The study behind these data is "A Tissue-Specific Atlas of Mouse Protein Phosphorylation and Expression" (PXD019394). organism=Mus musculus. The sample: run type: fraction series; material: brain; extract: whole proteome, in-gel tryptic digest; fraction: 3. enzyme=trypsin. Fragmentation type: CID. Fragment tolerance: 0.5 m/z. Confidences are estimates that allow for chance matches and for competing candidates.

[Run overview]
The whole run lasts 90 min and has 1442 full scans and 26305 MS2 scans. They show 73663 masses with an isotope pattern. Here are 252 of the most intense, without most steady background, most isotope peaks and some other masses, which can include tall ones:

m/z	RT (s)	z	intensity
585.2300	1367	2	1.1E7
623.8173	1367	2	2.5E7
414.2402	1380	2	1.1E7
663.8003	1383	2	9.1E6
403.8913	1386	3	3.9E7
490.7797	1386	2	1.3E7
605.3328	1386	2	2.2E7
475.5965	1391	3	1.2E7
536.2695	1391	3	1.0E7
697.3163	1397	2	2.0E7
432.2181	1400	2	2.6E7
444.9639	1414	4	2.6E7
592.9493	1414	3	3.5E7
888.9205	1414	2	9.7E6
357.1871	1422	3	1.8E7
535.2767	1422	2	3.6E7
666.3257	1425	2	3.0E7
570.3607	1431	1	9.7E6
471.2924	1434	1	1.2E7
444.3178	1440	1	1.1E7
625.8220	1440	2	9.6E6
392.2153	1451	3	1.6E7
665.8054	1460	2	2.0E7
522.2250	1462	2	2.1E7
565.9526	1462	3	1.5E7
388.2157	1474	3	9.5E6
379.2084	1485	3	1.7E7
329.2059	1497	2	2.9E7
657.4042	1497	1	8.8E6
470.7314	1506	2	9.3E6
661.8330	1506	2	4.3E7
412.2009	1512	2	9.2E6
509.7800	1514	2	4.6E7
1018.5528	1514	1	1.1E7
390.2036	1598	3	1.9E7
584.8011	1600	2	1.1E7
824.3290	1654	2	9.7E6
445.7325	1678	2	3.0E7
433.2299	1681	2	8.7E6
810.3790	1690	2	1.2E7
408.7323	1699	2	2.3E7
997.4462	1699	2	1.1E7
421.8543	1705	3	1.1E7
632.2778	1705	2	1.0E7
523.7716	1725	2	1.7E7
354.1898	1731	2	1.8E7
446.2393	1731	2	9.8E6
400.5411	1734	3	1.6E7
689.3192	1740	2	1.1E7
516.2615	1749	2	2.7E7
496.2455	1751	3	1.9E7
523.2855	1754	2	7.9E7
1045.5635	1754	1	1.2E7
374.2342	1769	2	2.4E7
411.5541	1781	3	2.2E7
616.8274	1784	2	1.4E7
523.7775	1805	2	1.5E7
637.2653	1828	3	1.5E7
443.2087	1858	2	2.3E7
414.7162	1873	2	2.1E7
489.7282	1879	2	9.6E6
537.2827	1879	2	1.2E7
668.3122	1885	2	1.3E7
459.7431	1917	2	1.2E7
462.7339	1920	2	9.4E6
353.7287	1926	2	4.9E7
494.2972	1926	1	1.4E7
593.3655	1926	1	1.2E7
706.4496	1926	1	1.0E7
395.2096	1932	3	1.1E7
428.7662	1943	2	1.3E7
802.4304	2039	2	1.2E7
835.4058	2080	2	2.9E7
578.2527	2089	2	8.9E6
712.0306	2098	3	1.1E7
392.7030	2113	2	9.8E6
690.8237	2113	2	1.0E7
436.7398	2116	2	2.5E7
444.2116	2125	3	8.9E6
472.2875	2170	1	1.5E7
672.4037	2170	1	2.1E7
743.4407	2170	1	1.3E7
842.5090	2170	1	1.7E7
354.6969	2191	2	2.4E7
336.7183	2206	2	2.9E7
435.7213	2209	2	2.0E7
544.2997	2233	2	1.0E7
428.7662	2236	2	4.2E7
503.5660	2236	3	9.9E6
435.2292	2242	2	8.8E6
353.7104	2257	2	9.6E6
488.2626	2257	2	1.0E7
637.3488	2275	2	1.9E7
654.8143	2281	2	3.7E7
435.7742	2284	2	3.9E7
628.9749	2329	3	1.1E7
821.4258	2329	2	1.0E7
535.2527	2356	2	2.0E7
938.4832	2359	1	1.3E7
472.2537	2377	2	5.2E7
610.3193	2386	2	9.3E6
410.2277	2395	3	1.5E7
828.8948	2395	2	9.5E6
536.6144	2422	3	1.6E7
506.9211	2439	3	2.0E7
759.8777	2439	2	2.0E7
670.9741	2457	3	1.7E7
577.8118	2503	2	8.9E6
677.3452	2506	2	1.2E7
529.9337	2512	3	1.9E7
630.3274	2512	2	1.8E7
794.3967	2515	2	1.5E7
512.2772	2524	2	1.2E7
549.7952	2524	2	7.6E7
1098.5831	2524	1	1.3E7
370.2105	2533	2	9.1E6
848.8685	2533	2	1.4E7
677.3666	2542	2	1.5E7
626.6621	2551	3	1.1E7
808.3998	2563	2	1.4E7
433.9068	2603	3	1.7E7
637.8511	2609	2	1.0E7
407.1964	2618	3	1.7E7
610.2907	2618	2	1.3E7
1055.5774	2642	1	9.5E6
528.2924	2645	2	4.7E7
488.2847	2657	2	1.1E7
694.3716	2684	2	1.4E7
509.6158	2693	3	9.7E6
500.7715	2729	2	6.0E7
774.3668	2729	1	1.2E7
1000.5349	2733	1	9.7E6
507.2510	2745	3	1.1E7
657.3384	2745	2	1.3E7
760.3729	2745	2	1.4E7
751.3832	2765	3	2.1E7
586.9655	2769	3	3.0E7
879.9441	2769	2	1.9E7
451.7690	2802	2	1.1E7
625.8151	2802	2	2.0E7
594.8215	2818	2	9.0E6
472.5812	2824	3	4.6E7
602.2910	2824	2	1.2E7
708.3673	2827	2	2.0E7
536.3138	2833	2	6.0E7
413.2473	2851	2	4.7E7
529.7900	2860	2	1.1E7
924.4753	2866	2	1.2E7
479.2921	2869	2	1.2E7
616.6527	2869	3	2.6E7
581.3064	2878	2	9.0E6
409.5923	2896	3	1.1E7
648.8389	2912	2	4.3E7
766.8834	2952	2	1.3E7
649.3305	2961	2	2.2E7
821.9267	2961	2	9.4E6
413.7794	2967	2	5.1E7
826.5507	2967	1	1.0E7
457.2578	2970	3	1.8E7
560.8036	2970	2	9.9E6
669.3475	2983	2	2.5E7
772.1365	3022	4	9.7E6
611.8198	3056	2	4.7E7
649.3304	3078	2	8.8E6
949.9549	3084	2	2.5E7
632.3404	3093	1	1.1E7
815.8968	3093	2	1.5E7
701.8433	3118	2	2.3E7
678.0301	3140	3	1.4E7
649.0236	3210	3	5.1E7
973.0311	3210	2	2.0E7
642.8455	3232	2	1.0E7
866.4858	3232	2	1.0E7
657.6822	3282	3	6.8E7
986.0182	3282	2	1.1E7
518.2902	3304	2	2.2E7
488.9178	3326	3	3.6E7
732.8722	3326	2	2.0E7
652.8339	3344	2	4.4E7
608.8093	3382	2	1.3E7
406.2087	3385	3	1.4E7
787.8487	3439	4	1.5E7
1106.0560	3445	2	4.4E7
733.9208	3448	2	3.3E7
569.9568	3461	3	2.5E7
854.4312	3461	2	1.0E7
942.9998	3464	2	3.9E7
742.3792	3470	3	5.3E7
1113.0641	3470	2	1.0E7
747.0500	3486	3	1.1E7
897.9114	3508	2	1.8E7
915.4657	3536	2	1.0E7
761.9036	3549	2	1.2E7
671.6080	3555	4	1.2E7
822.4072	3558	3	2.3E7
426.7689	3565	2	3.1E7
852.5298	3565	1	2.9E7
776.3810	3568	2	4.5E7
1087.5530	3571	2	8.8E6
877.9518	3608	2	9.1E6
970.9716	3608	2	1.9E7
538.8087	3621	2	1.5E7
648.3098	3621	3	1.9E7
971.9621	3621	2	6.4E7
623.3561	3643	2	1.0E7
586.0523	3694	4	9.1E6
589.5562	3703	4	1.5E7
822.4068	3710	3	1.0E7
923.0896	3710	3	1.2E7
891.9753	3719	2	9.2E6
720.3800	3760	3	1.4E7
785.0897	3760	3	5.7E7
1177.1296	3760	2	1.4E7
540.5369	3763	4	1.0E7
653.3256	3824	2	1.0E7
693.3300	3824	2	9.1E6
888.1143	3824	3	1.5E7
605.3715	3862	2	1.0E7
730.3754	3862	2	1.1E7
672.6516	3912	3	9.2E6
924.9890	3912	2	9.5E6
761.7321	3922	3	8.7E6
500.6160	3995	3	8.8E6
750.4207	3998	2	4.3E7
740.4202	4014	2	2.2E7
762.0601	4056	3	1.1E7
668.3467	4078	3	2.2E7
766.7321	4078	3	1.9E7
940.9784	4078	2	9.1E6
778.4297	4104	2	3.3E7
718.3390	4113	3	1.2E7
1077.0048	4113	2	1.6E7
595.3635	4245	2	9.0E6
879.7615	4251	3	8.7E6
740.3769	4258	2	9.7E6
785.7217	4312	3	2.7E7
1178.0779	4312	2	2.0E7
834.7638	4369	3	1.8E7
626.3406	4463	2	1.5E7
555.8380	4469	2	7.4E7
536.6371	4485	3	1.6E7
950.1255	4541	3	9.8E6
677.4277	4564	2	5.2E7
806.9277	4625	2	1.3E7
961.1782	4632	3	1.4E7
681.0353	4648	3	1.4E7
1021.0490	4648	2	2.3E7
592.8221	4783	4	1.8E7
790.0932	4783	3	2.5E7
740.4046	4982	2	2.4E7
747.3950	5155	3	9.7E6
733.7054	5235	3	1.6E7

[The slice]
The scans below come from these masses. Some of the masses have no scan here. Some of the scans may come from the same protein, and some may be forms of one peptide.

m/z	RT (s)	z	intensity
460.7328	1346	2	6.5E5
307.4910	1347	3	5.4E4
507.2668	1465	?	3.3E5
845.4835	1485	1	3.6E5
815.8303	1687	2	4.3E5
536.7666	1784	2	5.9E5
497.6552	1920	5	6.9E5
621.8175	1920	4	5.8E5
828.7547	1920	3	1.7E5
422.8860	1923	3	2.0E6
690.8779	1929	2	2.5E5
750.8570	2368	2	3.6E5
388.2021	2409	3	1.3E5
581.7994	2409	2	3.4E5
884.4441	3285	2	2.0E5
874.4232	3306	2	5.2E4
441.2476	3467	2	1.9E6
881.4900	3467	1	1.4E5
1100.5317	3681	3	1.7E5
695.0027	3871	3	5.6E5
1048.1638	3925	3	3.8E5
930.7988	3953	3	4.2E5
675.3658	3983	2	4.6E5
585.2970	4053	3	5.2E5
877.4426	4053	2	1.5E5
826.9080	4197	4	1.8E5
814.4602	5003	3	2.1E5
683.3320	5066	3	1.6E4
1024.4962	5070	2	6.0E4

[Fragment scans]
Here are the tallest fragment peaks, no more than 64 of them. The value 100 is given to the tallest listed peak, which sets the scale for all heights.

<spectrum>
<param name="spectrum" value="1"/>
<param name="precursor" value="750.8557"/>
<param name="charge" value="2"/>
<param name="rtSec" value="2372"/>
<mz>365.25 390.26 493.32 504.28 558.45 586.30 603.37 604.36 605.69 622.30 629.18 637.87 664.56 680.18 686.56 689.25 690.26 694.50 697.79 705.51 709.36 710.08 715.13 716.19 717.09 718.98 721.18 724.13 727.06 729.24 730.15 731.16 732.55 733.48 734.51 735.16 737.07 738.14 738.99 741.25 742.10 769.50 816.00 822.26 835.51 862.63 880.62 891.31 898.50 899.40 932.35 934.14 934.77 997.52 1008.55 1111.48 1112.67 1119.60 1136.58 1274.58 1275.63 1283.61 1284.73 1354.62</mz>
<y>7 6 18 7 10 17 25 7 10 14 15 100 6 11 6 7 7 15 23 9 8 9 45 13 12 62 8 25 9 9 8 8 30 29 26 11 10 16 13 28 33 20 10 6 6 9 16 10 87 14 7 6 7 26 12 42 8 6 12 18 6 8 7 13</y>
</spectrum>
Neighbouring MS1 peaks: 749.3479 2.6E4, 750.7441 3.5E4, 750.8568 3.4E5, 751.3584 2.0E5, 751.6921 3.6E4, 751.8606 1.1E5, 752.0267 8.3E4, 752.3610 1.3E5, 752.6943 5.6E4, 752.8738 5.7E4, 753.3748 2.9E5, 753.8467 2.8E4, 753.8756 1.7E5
Peptide candidates:
1) LLYNVEM[+15.9949]EQM[+15.9949]AK [99%]
Protein: Brefeldin A-inhibited guanine nucleotide-exchange protein 2 (Arfgef2, A2A5R2)
Assigned peaks: [(365.25, "y3 +M[+15.9949]AK"), (493.32, "y4 +Q"), (622.30, "y5 +E"), (769.50, "y6 +M[+15.9949]"), (898.50, "y7 +E"), (997.52, "y8 +V"), (1111.48, "y9 +N"), (1274.58, "y10 +Y"), (637.87, "y10²⁺"), (694.50, "y11²⁺ +L"), (390.26, "b3 +LLY"), (504.28, "b4 +N"), (603.37, "b5 +V"), (732.55, "b6 +E"), (1008.55, "b8 +M[+15.9949]E"), (1136.58, "b9 +Q"), (1283.61, "b10 +M[+15.9949]"), (1354.62, "b11 +A"), (586.30, "b5-NH3"), (1119.60, "b9-NH3"), (742.10, "parent-H2O²⁺"), (899.40, "y7 iso1"), (1112.67, "y9 iso1"), (1275.63, "y10 iso1"), (1284.73, "b10 iso1")]

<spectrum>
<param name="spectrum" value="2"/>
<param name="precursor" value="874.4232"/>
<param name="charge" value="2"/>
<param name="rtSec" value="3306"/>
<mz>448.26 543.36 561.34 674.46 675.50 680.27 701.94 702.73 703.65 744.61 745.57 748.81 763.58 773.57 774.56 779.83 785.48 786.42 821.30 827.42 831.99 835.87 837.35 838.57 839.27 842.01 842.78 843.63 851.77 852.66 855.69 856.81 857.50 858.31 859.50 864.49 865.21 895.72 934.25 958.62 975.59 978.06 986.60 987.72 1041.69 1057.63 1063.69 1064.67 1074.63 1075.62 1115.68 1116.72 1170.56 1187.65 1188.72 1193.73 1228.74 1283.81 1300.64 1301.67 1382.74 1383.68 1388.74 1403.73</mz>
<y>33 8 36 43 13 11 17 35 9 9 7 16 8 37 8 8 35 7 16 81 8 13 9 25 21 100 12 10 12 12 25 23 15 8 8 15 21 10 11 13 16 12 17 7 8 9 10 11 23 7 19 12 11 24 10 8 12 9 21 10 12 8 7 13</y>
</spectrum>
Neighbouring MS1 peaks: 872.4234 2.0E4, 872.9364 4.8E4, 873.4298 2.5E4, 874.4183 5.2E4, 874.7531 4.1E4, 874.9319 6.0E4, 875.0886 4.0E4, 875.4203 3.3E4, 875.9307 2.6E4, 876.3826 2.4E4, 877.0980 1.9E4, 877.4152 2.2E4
Peptide candidates:
1) SGTNC[+57.0215]LENVVILN[+0.9840]GEK [90%]
Protein: Brefeldin A-inhibited guanine nucleotide-exchange protein 1 (Arfgef1, G3X9K3)
Assigned peaks: [(448.26, "y4"), (561.34, "y5 +L"), (674.46, "y6 +I"), (773.57, "y7 +V"), (986.60, "y9 +NV"), (1115.68, "y10 +E"), (1228.74, "y11 +L"), (1388.74, "y12 +C[+57.0215]"), (975.59, "b9"), (1074.63, "b10 +V"), (1187.65, "b11 +I"), (1300.64, "b12 +L"), (543.36, "y5-H2O"), (1057.63, "b10-NH3"), (1170.56, "b11-NH3"), (1283.81, "b12-NH3"), (675.50, "y6 iso1"), (774.56, "y7 iso1"), (987.72, "y9 iso1"), (1075.62, "b10 iso1"), (1116.72, "y10 iso1"), (1188.72, "b11 iso1"), (1301.67, "b12 iso1")]

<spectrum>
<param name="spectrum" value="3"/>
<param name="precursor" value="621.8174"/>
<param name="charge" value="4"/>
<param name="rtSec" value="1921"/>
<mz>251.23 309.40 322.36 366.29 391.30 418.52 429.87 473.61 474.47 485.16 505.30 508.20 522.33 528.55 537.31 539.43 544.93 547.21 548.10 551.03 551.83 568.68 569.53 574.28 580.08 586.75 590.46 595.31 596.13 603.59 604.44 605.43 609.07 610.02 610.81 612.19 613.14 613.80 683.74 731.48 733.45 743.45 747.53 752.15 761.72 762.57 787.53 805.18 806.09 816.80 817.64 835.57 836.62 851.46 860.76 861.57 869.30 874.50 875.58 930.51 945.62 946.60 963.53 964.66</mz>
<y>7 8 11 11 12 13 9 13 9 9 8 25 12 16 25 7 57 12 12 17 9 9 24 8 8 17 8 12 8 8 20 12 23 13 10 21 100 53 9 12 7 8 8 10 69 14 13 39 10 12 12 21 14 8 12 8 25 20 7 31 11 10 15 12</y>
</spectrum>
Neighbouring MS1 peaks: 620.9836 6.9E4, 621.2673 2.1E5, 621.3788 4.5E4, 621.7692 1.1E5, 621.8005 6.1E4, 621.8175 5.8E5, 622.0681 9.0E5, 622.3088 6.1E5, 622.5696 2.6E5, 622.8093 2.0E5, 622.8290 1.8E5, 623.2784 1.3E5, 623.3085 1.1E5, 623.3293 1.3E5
Peptide candidates:
1) QQQHLLQSPVSHHEPESPHLR [99%]
Protein: Brefeldin A-inhibited guanine nucleotide-exchange protein 1 (Arfgef1, G3X9K3)
Assigned peaks: [(835.57, "y7"), (761.72, "y13²⁺"), (805.18, "y14²⁺ +S"), (869.30, "y15²⁺ +Q"), (963.53, "b8"), (505.30, "y4-NH3 or b4-NH3"), (522.33, "y4 or b4"), (836.62, "y7 iso1")]

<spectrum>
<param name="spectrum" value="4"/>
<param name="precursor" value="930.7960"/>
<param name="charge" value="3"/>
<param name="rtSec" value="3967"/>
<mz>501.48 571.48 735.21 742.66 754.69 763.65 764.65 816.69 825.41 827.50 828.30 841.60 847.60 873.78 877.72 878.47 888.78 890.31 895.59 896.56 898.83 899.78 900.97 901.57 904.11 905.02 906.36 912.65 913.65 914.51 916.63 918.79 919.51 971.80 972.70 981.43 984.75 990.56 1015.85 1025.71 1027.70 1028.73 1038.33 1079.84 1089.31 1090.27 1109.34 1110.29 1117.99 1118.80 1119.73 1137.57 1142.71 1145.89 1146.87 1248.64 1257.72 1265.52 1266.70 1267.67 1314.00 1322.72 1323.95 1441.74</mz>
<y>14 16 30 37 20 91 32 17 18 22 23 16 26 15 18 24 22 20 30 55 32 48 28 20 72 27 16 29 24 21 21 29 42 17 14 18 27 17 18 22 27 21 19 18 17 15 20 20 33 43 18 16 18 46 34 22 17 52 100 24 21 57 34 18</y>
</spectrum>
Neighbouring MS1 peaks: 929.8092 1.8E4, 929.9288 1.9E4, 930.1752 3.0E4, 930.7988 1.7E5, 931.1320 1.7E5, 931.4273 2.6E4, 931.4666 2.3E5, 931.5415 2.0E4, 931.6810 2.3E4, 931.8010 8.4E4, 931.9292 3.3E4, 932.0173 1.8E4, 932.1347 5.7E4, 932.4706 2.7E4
Peptide candidates:
1) IVETIC[+57.0215]NC[+57.0215]FQGPQTDEGVQLQIIK [99%]
Protein: Brefeldin A-inhibited guanine nucleotide-exchange protein 2 (Arfgef2, A2A5R2)
Assigned peaks: [(501.48, "y4"), (742.66, "y6 +QL"), (841.60, "y7 +V"), (898.83, "y8 +G"), (1027.70, "y9 +E"), (1142.71, "y10 +D"), (735.21, "y13²⁺ +PQT"), (763.65, "y14²⁺ +G"), (827.50, "y15²⁺ +Q"), (981.43, "y17²⁺ +C[+57.0215]F"), (1038.33, "y18²⁺ +N"), (1117.99, "y19²⁺ +C[+57.0215]"), (990.56, "b8"), (1137.57, "b9 +F"), (1265.52, "b10 +Q"), (1089.31, "b19²⁺"), (1145.89, "b20²⁺ +L"), (1248.64, "b10-NH3"), (1322.72, "b11 or b23²⁺"), (1028.73, "y9 iso1")]

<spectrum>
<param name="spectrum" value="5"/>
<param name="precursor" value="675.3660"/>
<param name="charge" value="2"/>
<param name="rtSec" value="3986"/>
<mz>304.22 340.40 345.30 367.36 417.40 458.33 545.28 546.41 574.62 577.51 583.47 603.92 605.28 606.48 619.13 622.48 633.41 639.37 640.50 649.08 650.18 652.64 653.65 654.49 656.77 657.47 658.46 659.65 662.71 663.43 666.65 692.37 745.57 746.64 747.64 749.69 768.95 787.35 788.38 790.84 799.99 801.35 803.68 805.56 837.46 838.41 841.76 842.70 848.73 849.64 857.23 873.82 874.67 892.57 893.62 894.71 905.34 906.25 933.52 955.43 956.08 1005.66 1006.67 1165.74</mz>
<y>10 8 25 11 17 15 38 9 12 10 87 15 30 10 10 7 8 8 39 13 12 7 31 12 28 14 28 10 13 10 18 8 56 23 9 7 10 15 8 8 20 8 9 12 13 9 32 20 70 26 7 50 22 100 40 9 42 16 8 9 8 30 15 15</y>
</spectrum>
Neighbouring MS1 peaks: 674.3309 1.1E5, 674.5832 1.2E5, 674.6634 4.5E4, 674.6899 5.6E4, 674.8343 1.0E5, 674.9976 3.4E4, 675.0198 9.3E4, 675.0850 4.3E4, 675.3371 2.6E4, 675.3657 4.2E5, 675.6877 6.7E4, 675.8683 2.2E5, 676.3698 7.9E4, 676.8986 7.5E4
Peptide candidates:
1) IAC[+57.0215]IFSIQLER [99%]
Protein: Brefeldin A-inhibited guanine nucleotide-exchange protein 1 (Arfgef1, G3X9K3)
Assigned peaks: [(304.22, "y2 +ER"), (417.40, "y3 +L"), (545.28, "y4 +Q"), (658.46, "y5 +I"), (745.57, "y6 +S"), (892.57, "y7 +F"), (1005.66, "y8 +I"), (1165.74, "y9 +C[+57.0215]"), (583.47, "y9²⁺"), (619.13, "y10²⁺ +A"), (345.30, "b3 +IAC[+57.0215]"), (458.33, "b4 +I"), (605.28, "b5 +F"), (692.37, "b6 +S"), (805.56, "b7 +I"), (933.52, "b8 +Q"), (787.35, "b7-H2O"), (666.65, "parent-H2O²⁺"), (546.41, "y4 iso1"), (606.48, "b5 iso1"), (659.65, "y5 iso1"), (746.64, "y6 iso1"), (788.38, "b7-H2O iso1"), (893.62, "y7 iso1"), (1006.67, "y8 iso1")]

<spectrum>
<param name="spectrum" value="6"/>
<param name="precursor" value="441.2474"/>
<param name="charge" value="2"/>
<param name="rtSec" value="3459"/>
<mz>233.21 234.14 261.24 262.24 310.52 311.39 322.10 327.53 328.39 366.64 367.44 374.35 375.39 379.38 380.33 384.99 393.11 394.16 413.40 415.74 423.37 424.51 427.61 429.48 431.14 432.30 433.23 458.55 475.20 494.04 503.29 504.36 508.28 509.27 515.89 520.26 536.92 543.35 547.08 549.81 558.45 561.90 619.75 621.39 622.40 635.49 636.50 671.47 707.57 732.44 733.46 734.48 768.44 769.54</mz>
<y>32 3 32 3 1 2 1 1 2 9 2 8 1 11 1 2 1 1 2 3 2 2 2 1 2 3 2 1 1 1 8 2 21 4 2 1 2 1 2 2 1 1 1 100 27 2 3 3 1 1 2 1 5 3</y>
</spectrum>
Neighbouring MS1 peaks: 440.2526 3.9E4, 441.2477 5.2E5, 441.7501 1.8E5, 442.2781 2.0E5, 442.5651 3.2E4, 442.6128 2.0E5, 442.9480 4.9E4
Peptide candidates:
1) LFLEGFR [90%]
Protein: Brefeldin A-inhibited guanine nucleotide-exchange protein 1 (Arfgef1, G3X9K3)
Assigned peaks: [(379.38, "y3 +GFR"), (508.28, "y4 +E"), (621.39, "y5 +L"), (311.39, "y5²⁺"), (768.44, "y6 +F"), (261.24, "b2 +LF"), (374.35, "b3 +L"), (503.29, "b4 +E"), (233.21, "a2"), (432.30, "parent-H2O²⁺"), (375.39, "b3 iso1"), (380.33, "y3 iso1"), (504.36, "b4 iso1"), (509.27, "y4 iso1"), (622.40, "y5 iso1"), (769.54, "y6 iso1")]

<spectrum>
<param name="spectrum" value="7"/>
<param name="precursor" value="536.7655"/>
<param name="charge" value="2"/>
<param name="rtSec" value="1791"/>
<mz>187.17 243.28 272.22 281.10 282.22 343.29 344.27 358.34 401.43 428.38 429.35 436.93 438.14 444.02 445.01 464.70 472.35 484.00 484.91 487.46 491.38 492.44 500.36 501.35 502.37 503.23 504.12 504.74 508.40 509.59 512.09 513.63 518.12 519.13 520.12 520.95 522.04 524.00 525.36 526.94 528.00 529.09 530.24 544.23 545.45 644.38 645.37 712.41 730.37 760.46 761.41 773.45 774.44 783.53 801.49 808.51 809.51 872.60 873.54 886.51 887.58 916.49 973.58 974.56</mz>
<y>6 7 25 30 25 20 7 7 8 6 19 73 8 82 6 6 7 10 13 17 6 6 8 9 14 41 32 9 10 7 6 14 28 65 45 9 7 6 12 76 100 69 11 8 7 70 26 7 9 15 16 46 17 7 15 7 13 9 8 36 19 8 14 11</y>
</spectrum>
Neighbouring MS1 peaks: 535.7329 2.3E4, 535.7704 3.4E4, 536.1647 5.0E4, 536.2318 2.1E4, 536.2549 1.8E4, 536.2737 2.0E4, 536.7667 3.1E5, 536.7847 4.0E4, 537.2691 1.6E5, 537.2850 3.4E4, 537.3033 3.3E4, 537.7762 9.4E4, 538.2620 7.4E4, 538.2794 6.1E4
Peptide candidates:
1) VSLEN[+0.9840]GEAPR [99%]
Protein: Brefeldin A-inhibited guanine nucleotide-exchange protein 2 (Arfgef2, A2A5R2)
Assigned peaks: [(343.29, "y3 +APR"), (472.35, "y4 +E"), (644.38, "y6 +N[+0.9840]G"), (773.45, "y7 +E"), (886.51, "y8 +L"), (444.02, "y8²⁺"), (973.58, "y9 +S"), (487.46, "y9²⁺"), (187.17, "b2 +VS"), (429.35, "b4 +LE"), (544.23, "b5 +N[+0.9840]"), (730.37, "b7 +GE"), (801.49, "b8 +A"), (712.41, "b7-H2O"), (783.53, "b8-H2O"), (272.22, "y2 or a3"), (528.00, "parent-H2O²⁺"), (645.37, "y6 iso1"), (774.44, "y7 iso1"), (887.58, "y8 iso1"), (974.56, "y9 iso1")]

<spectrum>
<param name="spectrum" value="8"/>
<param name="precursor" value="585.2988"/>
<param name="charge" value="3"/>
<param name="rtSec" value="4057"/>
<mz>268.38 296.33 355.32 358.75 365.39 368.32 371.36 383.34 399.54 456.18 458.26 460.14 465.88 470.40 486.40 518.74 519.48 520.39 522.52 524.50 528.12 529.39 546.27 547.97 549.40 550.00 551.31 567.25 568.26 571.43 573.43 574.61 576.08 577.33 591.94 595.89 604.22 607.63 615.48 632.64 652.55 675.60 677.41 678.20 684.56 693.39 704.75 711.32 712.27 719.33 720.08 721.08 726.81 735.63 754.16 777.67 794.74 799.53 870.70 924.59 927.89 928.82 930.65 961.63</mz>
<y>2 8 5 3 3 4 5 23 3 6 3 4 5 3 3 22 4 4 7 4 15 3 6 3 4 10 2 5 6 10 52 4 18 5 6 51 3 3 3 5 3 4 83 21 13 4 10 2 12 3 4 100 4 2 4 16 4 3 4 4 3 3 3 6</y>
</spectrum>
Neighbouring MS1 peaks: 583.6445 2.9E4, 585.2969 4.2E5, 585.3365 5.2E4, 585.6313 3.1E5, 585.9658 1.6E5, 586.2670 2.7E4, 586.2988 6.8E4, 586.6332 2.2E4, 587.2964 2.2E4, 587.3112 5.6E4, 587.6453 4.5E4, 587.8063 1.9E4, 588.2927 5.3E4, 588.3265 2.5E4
Peptide candidates:
1) EALSYFLTLTSESHR [99%]
Protein: Brefeldin A-inhibited guanine nucleotide-exchange protein 1 (Arfgef1, G3X9K3)
Assigned peaks: [(528.12, "y4"), (465.88, "y8²⁺"), (595.89, "y10²⁺ +FL"), (677.41, "y11²⁺ +Y"), (721.08, "y12²⁺ +S"), (777.67, "y13²⁺ +L"), (518.74, "y13³⁺"), (711.32, "b6"), (296.33, "b3-H2O"), (383.34, "b4-H2O"), (546.27, "b5-H2O")]

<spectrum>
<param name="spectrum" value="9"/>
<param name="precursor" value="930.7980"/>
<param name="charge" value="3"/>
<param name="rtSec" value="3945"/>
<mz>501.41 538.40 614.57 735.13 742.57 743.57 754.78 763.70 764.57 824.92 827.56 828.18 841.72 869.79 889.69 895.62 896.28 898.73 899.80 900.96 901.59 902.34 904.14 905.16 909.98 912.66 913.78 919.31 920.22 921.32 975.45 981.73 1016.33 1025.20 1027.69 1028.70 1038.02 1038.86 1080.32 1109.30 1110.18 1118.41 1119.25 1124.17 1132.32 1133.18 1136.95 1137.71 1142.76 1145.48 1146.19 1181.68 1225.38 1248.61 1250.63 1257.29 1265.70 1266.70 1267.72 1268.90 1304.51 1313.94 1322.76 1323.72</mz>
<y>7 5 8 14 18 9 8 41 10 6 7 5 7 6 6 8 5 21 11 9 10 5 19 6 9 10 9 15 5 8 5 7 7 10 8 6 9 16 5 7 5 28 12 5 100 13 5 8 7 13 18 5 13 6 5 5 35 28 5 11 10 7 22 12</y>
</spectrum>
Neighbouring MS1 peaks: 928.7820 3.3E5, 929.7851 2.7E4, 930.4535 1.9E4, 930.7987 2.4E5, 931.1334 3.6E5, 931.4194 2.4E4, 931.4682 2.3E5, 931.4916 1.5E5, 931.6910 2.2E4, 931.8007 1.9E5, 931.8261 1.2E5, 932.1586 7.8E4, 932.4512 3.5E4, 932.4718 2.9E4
The same precursor as scan 4 and at about the same time. Shared peaks include that scan's y8, y9, y10, y13²⁺, y14²⁺, y15²⁺, y18²⁺ and y19²⁺.
Peptide candidates:
1) IVETIC[+57.0215]NC[+57.0215]FQGPQTDEGVQLQIIK [99%]
Protein: Brefeldin A-inhibited guanine nucleotide-exchange protein 2 (Arfgef2, A2A5R2)
Assigned peaks: [(501.41, "y4"), (614.57, "y5 +L"), (742.57, "y6 +Q"), (841.72, "y7 +V"), (898.73, "y8 +G"), (1027.69, "y9 +E"), (1142.76, "y10 +D"), (735.13, "y13²⁺ +PQT"), (763.70, "y14²⁺ +G"), (827.56, "y15²⁺ +Q"), (1038.02, "y18²⁺ +NC[+57.0215]F"), (1118.41, "y19²⁺ +C[+57.0215]"), (1225.38, "y21²⁺ +TI"), (1137.71, "b9"), (1265.70, "b10 +Q"), (1025.20, "b18²⁺"), (538.40, "b5-H2O"), (1248.61, "b10-NH3"), (1257.29, "b22-H2O²⁺"), (1322.76, "b11 or b23²⁺"), (743.57, "y6 iso1"), (899.80, "y8 iso1"), (1028.70, "y9 iso1"), (1266.70, "b10 iso1")]

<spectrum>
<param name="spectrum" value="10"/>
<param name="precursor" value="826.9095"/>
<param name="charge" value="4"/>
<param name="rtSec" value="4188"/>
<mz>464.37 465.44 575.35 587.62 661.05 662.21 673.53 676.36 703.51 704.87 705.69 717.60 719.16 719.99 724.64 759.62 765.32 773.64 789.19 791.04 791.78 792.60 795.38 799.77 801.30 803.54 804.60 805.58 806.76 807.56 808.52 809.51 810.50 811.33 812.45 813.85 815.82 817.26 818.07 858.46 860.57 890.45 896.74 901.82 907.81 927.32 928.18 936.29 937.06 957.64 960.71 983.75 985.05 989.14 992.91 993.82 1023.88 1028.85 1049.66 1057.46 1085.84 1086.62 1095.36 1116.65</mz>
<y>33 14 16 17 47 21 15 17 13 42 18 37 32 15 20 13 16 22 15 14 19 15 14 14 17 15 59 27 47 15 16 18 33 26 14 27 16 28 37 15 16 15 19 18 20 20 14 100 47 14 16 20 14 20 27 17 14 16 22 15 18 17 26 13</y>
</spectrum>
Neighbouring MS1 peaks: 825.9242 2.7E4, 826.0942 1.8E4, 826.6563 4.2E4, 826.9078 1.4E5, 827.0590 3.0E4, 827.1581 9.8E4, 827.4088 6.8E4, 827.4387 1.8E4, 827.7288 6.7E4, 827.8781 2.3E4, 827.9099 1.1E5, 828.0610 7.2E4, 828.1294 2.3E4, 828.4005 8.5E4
Peptide candidates:
1) RGIQYLQEQGM[+15.9949]LGTTPEDIAQFLHQEER as its M+1 isotope [65%]
2) RGIQYLQEQGM[+15.9949]LGTTPEDIAQFLHQ[+0.9840]EER [5%]
3) something else [30%]
Protein: Brefeldin A-inhibited guanine nucleotide-exchange protein 1 (Arfgef1, G3X9K3), if the peptide is right
Assigned peaks under the best match: [(936.29, "y16²⁺"), (1116.65, "b9"), (661.05, "b11²⁺ +GM[+15.9949]"), (717.60, "b12²⁺ +L")]

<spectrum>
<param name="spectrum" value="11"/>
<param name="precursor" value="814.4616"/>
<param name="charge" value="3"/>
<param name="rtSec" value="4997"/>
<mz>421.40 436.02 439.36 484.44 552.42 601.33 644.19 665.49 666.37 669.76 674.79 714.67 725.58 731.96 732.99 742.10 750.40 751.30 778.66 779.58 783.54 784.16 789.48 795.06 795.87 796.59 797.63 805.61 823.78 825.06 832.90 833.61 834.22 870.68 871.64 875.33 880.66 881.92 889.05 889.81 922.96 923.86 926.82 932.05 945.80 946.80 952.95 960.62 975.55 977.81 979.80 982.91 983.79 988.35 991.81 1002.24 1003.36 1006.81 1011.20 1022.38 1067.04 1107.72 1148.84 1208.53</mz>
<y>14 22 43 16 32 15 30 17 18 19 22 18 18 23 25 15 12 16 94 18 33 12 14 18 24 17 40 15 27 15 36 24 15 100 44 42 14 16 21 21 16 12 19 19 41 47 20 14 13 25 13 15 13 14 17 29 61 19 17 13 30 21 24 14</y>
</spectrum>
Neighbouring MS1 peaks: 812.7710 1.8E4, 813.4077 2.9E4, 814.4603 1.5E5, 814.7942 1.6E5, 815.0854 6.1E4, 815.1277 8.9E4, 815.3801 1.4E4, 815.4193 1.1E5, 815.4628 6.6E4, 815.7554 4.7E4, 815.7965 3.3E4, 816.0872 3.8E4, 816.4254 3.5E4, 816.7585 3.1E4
Peptide candidates:
1) QLEILQQQLLQEQALLLEYK [99%]
Protein: Misshapen-like kinase 1 (zebrafish) (Mink1, J3QM71)
Assigned peaks: [(439.36, "y3 +EYK"), (552.42, "y4 +L"), (665.49, "y5 +L"), (778.66, "y6 +L"), (977.81, "y8 +QA"), (674.79, "y11²⁺ +LQE"), (795.06, "y13²⁺ +QL"), (979.80, "y16²⁺ +LQQ"), (484.44, "b4"), (725.58, "b6 +LQ"), (732.99, "b12²⁺"), (832.90, "b14²⁺ +QA"), (889.05, "b15²⁺ +L"), (945.80, "b16²⁺ +L"), (1002.24, "b17²⁺ +L"), (1067.04, "b18²⁺ +E"), (823.78, "b14-H2O²⁺"), (779.58, "y6 iso1")]

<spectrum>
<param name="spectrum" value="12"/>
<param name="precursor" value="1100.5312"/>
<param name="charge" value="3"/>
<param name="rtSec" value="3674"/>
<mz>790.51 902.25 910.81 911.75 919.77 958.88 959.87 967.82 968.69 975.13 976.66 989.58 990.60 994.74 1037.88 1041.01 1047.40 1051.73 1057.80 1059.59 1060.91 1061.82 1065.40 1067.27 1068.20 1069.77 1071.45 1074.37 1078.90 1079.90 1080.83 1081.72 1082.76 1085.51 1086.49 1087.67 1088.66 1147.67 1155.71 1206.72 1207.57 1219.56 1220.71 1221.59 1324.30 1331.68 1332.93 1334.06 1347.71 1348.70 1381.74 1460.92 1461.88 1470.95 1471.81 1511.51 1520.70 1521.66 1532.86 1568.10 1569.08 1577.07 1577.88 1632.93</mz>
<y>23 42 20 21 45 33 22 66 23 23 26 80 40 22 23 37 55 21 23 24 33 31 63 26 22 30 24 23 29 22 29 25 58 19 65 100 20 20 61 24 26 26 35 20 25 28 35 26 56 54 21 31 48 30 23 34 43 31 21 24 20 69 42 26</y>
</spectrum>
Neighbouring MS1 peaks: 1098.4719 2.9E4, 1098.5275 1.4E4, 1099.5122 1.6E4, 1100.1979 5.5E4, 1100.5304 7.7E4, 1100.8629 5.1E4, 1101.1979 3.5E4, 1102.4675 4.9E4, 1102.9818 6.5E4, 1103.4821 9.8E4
Peptide candidates:
1) RC[+57.0215]SVTSVESTVSSGTQTAIQ[+0.9840]DDPEQFEVIK [35%]
2) RC[+57.0215]SVTSVESTVSSGTQTAIQDDPEQ[+0.9840]FEVIK [15%]
3) RC[+57.0215]SVTSVESTVSSGTQ[+0.9840]TAIQDDPEQFEVIK [15%]
4) RC[+57.0215]SVTSVESTVSSGTQTAIQDDPEQFEVIK as its M+1 isotope [15%]
5) something else [20%]
Protein: Brefeldin A-inhibited guanine nucleotide-exchange protein 2 (Arfgef2, A2A5R2), if the peptide is right
Assigned peaks under the best match: [(989.58, "y8"), (1219.56, "y10 +DD"), (1461.88, "y12 +IQ[+0.9840]"), (1532.86, "y13 +A"), (1047.40, "y19²⁺"), (790.51, "b7"), (1206.72, "b11"), (976.66, "b19²⁺"), (1041.01, "b20²⁺ +Q[+0.9840]"), (1520.70, "b28²⁺"), (1331.68, "y11-NH3"), (1324.30, "b25-H2O²⁺"), (990.60, "y8 iso1")]

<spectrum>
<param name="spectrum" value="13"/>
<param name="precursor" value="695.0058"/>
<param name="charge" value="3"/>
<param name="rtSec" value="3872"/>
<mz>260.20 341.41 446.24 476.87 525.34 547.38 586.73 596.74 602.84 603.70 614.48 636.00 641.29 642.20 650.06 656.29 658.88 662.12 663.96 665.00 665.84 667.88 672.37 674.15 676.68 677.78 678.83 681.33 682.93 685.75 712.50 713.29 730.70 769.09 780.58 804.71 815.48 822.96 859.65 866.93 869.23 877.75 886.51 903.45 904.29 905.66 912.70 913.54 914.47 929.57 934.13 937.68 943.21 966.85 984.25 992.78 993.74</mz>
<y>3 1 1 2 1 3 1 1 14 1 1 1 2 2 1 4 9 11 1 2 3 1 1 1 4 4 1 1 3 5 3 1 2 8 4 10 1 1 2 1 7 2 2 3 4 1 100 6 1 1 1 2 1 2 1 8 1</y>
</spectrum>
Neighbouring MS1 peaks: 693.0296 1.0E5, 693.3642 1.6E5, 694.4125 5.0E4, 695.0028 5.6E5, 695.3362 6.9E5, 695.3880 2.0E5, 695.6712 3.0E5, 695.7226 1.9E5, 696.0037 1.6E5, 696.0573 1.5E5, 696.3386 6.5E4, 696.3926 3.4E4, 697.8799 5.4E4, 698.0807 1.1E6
Peptide candidates:
1) VC[+57.0215]SEALAYFITVNSESHR [90%]
Protein: Brefeldin A-inhibited guanine nucleotide-exchange protein 2 (Arfgef2, A2A5R2)
Assigned peaks: [(769.09, "y13²⁺"), (804.71, "y14²⁺ +A"), (869.23, "y15²⁺ +E"), (912.70, "y16²⁺ +S"), (992.78, "y17²⁺ +C[+57.0215]"), (662.12, "y17³⁺"), (260.20, "b2 +VC[+57.0215]"), (547.38, "b5 +SEA"), (903.45, "y16-H2O²⁺"), (602.84, "y16-H2O³⁺")]

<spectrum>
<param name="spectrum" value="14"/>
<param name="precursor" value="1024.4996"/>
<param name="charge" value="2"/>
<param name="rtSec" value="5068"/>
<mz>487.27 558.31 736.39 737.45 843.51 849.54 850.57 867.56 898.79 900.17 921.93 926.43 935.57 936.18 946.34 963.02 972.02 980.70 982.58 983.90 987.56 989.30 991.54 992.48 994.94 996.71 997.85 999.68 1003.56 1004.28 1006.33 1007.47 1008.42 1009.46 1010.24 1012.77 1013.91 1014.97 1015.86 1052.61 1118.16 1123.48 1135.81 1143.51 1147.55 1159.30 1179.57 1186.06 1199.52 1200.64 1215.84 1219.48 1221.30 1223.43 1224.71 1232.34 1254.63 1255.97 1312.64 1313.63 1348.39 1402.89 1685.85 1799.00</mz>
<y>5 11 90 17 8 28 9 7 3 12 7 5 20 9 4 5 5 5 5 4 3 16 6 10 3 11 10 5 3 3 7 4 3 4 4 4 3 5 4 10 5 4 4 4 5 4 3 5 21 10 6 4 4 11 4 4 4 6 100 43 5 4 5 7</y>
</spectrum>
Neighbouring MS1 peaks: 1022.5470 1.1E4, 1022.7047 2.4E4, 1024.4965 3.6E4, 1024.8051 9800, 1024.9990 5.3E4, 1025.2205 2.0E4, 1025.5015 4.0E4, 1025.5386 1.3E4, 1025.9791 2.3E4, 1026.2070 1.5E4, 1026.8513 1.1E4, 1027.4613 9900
Peptide candidates:
1) ANFIEADKYFLPFELAC[+57.0215] [99%]
Protein: Brefeldin A-inhibited guanine nucleotide-exchange protein 2 (Arfgef2, A2A5R2)
Assigned peaks: [(736.39, "y6"), (849.54, "y7 +L"), (996.71, "y8 +F"), (1402.89, "y11 +DKY"), (989.30, "y16²⁺"), (1052.61, "b9"), (1199.52, "b10 +F"), (1312.64, "b11 +L"), (1685.85, "b14 +PFE"), (843.51, "b14²⁺"), (1799.00, "b15 +L"), (900.17, "b15²⁺"), (935.57, "b16²⁺ +A"), (558.31, "b5-NH3"), (850.57, "y7 iso1"), (1200.64, "b10 iso1"), (1313.63, "b11 iso1")]

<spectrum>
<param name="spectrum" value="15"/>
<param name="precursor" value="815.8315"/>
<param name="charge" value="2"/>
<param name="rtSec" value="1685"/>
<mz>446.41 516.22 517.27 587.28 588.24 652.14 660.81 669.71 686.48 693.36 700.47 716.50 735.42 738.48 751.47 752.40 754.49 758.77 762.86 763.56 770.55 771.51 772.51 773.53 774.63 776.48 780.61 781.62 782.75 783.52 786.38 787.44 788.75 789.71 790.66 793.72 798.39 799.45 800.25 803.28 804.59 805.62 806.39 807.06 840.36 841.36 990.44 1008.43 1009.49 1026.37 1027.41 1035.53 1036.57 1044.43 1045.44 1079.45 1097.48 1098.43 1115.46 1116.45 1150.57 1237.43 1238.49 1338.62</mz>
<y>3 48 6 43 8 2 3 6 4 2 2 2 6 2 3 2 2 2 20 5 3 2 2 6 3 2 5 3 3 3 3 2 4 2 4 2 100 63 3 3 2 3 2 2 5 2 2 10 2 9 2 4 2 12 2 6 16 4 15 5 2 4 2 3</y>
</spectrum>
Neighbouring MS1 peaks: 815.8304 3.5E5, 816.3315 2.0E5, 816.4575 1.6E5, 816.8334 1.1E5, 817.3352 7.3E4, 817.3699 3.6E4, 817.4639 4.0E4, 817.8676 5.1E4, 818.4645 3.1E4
Peptide candidates:
1) EYTSDDM[+15.9949]SVAPEDR [99%]
Protein: Brefeldin A-inhibited guanine nucleotide-exchange protein 1 (Arfgef1, G3X9K3)
Assigned peaks: [(516.22, "y4"), (587.28, "y5 +A"), (686.48, "y6 +V"), (773.53, "y7 +S"), (1035.53, "y9 +DM[+15.9949]"), (1338.62, "y12 +TSD"), (751.47, "y13²⁺ +Y"), (1044.43, "b9"), (1115.46, "b10 +A"), (840.36, "b7-H2O"), (1026.37, "b9-H2O"), (1097.48, "b10-H2O"), (517.27, "y4 iso1"), (588.24, "y5 iso1"), (774.63, "y7 iso1"), (841.36, "b7-H2O iso1"), (1036.57, "y9 iso1"), (1045.44, "b9 iso1"), (1098.43, "b10-H2O iso1"), (1116.45, "b10 iso1")]

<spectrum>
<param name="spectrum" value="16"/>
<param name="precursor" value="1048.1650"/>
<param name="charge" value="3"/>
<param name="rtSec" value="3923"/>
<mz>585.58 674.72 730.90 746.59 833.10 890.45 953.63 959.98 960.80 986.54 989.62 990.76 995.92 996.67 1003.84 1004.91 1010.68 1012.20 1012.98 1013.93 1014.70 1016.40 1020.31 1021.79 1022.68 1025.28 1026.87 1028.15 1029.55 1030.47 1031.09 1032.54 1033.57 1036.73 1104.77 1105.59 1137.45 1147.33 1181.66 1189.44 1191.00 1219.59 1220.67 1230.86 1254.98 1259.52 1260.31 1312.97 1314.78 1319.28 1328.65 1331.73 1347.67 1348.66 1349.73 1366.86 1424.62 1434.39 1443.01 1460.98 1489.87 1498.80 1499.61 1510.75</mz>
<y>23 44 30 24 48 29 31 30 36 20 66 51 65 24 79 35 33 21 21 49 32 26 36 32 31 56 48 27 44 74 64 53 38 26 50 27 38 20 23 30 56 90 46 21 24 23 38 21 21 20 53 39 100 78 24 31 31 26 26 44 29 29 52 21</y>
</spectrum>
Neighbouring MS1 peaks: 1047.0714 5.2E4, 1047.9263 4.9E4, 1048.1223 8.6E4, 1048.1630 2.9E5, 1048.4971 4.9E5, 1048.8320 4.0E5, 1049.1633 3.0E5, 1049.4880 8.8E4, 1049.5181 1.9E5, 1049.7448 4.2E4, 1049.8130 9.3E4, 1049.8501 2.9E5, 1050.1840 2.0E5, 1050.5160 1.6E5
Peptide candidates:
1) C[+57.0215]SVTSVESTVSSGTQTAIQDDPEQFEVIK [90%]
Protein: Brefeldin A-inhibited guanine nucleotide-exchange protein 2 (Arfgef2, A2A5R2)
Assigned peaks: [(989.62, "y8"), (1104.77, "y9 +D"), (1219.59, "y10 +D"), (1347.67, "y11 +Q"), (1460.98, "y12 +I"), (730.90, "y12²⁺"), (959.98, "y17²⁺"), (1003.84, "y18²⁺ +S"), (1147.33, "y21²⁺ +TVS"), (1137.45, "b11"), (1510.75, "b15"), (1020.31, "b20²⁺"), (1498.80, "b28²⁺"), (1319.28, "b25-H2O²⁺"), (1489.87, "b28-H2O²⁺"), (1181.66, "b23-H2O²⁺ or y22-H2O²⁺"), (1191.00, "y22²⁺ or b23²⁺"), (1254.98, "b24²⁺ or y23²⁺"), (990.76, "y8 iso1"), (1105.59, "y9 iso1"), (1220.67, "y10 iso1"), (1348.66, "y11 iso1")]

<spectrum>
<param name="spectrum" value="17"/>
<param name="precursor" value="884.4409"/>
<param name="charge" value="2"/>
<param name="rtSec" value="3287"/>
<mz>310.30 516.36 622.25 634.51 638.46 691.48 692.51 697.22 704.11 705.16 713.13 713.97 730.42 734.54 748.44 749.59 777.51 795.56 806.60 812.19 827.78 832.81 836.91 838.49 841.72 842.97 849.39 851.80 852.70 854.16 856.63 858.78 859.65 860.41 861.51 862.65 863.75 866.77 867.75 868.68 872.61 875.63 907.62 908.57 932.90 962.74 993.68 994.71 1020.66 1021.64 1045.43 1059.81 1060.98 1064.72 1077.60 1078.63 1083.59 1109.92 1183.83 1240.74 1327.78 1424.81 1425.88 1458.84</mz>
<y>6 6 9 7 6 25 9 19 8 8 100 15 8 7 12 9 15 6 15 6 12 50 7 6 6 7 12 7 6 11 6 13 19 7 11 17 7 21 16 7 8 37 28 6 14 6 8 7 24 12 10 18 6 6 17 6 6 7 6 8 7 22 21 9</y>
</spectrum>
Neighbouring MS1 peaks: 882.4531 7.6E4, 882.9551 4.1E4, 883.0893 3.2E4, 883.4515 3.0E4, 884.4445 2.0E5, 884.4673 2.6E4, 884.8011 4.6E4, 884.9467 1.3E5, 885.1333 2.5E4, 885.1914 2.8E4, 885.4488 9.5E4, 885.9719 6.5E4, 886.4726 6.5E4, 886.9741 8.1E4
Peptide candidates:
1) LTEPSGYLTDGPINYK [99%]
Protein: Attractin-like protein 1 (Atrnl1, Q6A051)
Assigned peaks: [(310.30, "y2 +YK"), (634.51, "y5 +PIN"), (691.48, "y6 +G"), (806.60, "y7 +D"), (907.62, "y8 +T"), (1020.66, "y9 +L"), (1183.83, "y10 +Y"), (1240.74, "y11 +G"), (1327.78, "y12 +S"), (1424.81, "y13 +P"), (713.13, "y13²⁺"), (777.51, "y14²⁺ +E"), (748.44, "b7"), (861.51, "b8 +L"), (962.74, "b9 +T"), (1077.60, "b10 +D"), (1458.84, "b14"), (704.11, "y13-H2O²⁺"), (730.42, "b7-H2O"), (875.63, "parent-H2O²⁺"), (692.51, "y6 iso1"), (908.57, "y8 iso1"), (1021.64, "y9 iso1"), (1078.63, "b10 iso1"), (1425.88, "y13 iso1")]

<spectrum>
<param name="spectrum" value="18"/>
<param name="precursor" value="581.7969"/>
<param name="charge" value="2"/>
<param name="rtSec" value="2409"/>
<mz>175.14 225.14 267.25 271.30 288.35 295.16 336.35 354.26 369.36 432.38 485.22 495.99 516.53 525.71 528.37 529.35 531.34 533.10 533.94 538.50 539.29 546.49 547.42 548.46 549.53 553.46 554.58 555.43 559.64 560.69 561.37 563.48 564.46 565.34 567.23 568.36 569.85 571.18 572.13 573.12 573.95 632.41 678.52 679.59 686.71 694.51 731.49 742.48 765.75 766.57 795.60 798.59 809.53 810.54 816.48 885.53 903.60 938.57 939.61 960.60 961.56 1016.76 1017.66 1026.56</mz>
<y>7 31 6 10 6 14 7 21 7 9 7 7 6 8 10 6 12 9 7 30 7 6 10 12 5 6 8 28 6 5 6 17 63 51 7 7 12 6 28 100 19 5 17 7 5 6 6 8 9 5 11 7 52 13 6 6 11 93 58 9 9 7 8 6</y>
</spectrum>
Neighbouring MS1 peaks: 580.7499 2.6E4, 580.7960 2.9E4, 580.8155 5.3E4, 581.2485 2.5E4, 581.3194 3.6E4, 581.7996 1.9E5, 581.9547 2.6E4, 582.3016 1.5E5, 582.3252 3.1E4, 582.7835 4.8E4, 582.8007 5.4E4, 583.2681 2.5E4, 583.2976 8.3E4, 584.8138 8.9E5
Peptide candidates:
1) SHEMFVTAIK [99%]
Protein: Brefeldin A-inhibited guanine nucleotide-exchange protein 2 (Arfgef2, A2A5R2)
Assigned peaks: [(432.38, "y4"), (531.34, "y5 +V"), (678.52, "y6 +F"), (809.53, "y7 +M"), (938.57, "y8 +E"), (538.50, "y9²⁺ +H"), (225.14, "b2 +SH"), (354.26, "b3 +E"), (485.22, "b4 +M"), (632.41, "b5 +F"), (731.49, "b6 +V"), (903.60, "b8 +TA"), (336.35, "b3-H2O"), (885.53, "b8-H2O"), (573.12, "parent-H2O²⁺"), (679.59, "y6 iso1"), (810.54, "y7 iso1"), (939.61, "y8 iso1")]

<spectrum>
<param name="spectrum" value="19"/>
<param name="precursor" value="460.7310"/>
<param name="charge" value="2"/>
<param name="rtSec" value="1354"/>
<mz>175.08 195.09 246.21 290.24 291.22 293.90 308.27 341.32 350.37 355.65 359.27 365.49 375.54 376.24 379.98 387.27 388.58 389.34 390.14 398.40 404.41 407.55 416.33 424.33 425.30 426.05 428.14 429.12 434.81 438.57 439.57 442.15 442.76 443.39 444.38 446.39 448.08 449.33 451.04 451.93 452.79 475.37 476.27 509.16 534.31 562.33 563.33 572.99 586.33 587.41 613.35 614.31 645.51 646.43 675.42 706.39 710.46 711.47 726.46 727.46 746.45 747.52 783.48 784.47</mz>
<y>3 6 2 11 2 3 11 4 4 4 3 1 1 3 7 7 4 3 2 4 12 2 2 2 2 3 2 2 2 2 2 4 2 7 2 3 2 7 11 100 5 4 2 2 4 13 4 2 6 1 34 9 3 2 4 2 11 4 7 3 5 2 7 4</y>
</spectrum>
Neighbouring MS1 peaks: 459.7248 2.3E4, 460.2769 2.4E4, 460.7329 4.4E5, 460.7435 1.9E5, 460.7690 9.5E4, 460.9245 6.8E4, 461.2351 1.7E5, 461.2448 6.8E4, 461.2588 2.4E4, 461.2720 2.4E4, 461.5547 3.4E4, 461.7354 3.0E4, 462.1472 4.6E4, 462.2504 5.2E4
Peptide candidates:
1) HGLPEPDR [99%]
Protein: Brefeldin A-inhibited guanine nucleotide-exchange protein 2 (Arfgef2, A2A5R2)
Assigned peaks: [(613.35, "y5"), (726.46, "y6 +L"), (783.48, "y7 +G"), (195.09, "b2 +HG"), (308.27, "b3 +L"), (534.31, "b5 +PE"), (746.45, "b7 +PD"), (290.24, "y2 or b3-H2O"), (451.93, "parent-H2O²⁺"), (614.31, "y5 iso1"), (727.46, "y6 iso1"), (747.52, "b7 iso1"), (784.47, "y7 iso1")]

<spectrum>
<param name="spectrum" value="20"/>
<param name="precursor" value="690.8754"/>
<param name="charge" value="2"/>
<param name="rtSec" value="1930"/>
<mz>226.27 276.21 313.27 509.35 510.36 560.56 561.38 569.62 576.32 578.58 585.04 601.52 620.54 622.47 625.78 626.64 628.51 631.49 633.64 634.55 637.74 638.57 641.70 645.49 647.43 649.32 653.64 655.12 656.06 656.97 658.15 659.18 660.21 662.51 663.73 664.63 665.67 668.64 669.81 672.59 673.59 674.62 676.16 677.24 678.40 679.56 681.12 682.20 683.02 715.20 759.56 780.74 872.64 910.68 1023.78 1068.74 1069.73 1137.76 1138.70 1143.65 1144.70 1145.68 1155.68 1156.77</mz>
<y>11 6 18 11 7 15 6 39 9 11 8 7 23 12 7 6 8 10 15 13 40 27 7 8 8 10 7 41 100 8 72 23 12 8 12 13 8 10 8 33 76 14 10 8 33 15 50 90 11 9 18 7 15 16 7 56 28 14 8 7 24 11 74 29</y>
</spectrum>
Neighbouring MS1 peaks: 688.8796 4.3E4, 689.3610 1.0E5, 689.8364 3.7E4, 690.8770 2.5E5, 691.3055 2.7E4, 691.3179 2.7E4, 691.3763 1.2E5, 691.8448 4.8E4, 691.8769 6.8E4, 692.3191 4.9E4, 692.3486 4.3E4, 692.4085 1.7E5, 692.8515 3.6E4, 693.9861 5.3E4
Peptide candidates:
1) PQSPVIQATAGSPK [99%]
Protein: Brefeldin A-inhibited guanine nucleotide-exchange protein 2 (Arfgef2, A2A5R2)
Assigned peaks: [(560.56, "y6"), (631.49, "y7 +A"), (759.56, "y8 +Q"), (872.64, "y9 +I"), (1068.74, "y11 +PV"), (1155.68, "y12 +S"), (578.58, "y12²⁺"), (226.27, "b2 +PQ"), (313.27, "b3 +S"), (509.35, "b5 +PV"), (622.47, "b6 +I"), (1137.76, "b12"), (633.64, "y13-H2O²⁺"), (682.20, "parent-H2O²⁺"), (561.38, "y6 iso1"), (1069.73, "y11 iso1"), (1156.77, "y12 iso1")]

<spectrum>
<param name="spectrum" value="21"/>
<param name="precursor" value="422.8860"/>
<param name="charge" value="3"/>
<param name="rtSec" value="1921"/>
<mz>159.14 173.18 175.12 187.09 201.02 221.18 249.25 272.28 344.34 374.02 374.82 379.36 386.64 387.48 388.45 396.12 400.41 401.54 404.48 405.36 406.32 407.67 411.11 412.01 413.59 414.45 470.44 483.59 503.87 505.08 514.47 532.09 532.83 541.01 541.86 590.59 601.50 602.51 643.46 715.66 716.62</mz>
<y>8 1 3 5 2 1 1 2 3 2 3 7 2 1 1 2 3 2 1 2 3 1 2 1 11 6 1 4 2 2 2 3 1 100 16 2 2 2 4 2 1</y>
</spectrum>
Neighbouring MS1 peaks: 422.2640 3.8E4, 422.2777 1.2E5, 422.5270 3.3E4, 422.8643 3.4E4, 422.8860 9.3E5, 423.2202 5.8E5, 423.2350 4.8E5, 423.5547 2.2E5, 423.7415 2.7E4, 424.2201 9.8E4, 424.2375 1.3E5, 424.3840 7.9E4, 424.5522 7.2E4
Peptide candidates:
1) SVDIHDSIQPR [60%]
2) something else [40%]
Protein: Brefeldin A-inhibited guanine nucleotide-exchange protein 1 (Arfgef1, G3X9K3), if the peptide is right
Assigned peaks: [(175.12, "y1 +R"), (272.28, "y2 +P"), (400.41, "y3 +Q"), (483.59, "y8²⁺"), (541.01, "y9²⁺ +D"), (187.09, "b2 +SV"), (159.14, "a2")]

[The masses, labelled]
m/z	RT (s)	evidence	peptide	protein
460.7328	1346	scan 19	HGLPEPDR	Arfgef2
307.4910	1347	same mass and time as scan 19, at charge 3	HGLPEPDR	Arfgef2
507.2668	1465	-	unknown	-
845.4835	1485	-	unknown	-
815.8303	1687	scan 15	EYTSDDM[+15.9949]SVAPEDR	Arfgef1
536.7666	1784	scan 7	VSLEN[+0.9840]GEAPR	Arfgef2
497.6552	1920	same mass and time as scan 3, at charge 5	QQQHLLQSPVSHHEPESPHLR	Arfgef1
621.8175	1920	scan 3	QQQHLLQSPVSHHEPESPHLR	Arfgef1
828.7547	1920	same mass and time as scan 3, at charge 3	QQQHLLQSPVSHHEPESPHLR	Arfgef1
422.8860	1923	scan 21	SVDIHDSIQPR (uncertain)	Arfgef1, if the peptide is right
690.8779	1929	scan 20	PQSPVIQATAGSPK	Arfgef2
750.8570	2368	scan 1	LLYNVEM[+15.9949]EQM[+15.9949]AK	Arfgef2
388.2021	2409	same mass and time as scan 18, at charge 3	SHEMFVTAIK	Arfgef2
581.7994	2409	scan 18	SHEMFVTAIK	Arfgef2
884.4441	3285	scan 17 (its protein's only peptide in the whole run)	LTEPSGYLTDGPINYK	Atrnl1 (rests on one peptide)
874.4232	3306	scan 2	SGTNC[+57.0215]LENVVILN[+0.9840]GEK	Arfgef1
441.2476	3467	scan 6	LFLEGFR	Arfgef1
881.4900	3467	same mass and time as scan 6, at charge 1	LFLEGFR	Arfgef1
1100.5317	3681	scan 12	RC[+57.0215]SVTSVESTVSSGTQTAIQ[+0.9840]DDPEQFEVIK (only a guess)	Arfgef2, if the peptide is right
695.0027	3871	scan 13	VC[+57.0215]SEALAYFITVNSESHR	Arfgef2
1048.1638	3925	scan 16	C[+57.0215]SVTSVESTVSSGTQTAIQDDPEQFEVIK	Arfgef2
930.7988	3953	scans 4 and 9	IVETIC[+57.0215]NC[+57.0215]FQGPQTDEGVQLQIIK	Arfgef2
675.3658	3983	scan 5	IAC[+57.0215]IFSIQLER	Arfgef1
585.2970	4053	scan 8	EALSYFLTLTSESHR	Arfgef1
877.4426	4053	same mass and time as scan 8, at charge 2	EALSYFLTLTSESHR	Arfgef1
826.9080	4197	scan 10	RGIQYLQEQGM[+15.9949]LGTTPEDIAQFLHQEER as its M+1 isotope (uncertain)	Arfgef1, if the peptide is right
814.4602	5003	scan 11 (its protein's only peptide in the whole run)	QLEILQQQLLQEQALLLEYK	Mink1 (rests on one peptide)
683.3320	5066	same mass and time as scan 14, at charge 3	ANFIEADKYFLPFELAC[+57.0215]	Arfgef2
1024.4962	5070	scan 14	ANFIEADKYFLPFELAC[+57.0215]	Arfgef2

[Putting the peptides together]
- Scans 1, 4, 7, 9, 13, 14, 16, 18, 19 and 20: 9 peptides of Brefeldin A-inhibited guanine nucleotide-exchange protein 2 (Arfgef2, A2A5R2). These scans cover residues 60-76, 118-141, 216-229, 263-272, 315-322, 431-440, 620-648, 861-872 and 1696-1713 of its 1792 residues. Scan 12 may belong here too.
- Scans 2, 3, 5, 6, 8 and 15: 6 peptides of Brefeldin A-inhibited guanine nucleotide-exchange protein 1 (Arfgef1, G3X9K3). These scans cover residues 227-247, 780-786, 983-993, 1360-1373, 1496-1511 and 1757-1771 of its 1846 residues. Scans 10 and 21 may belong here too.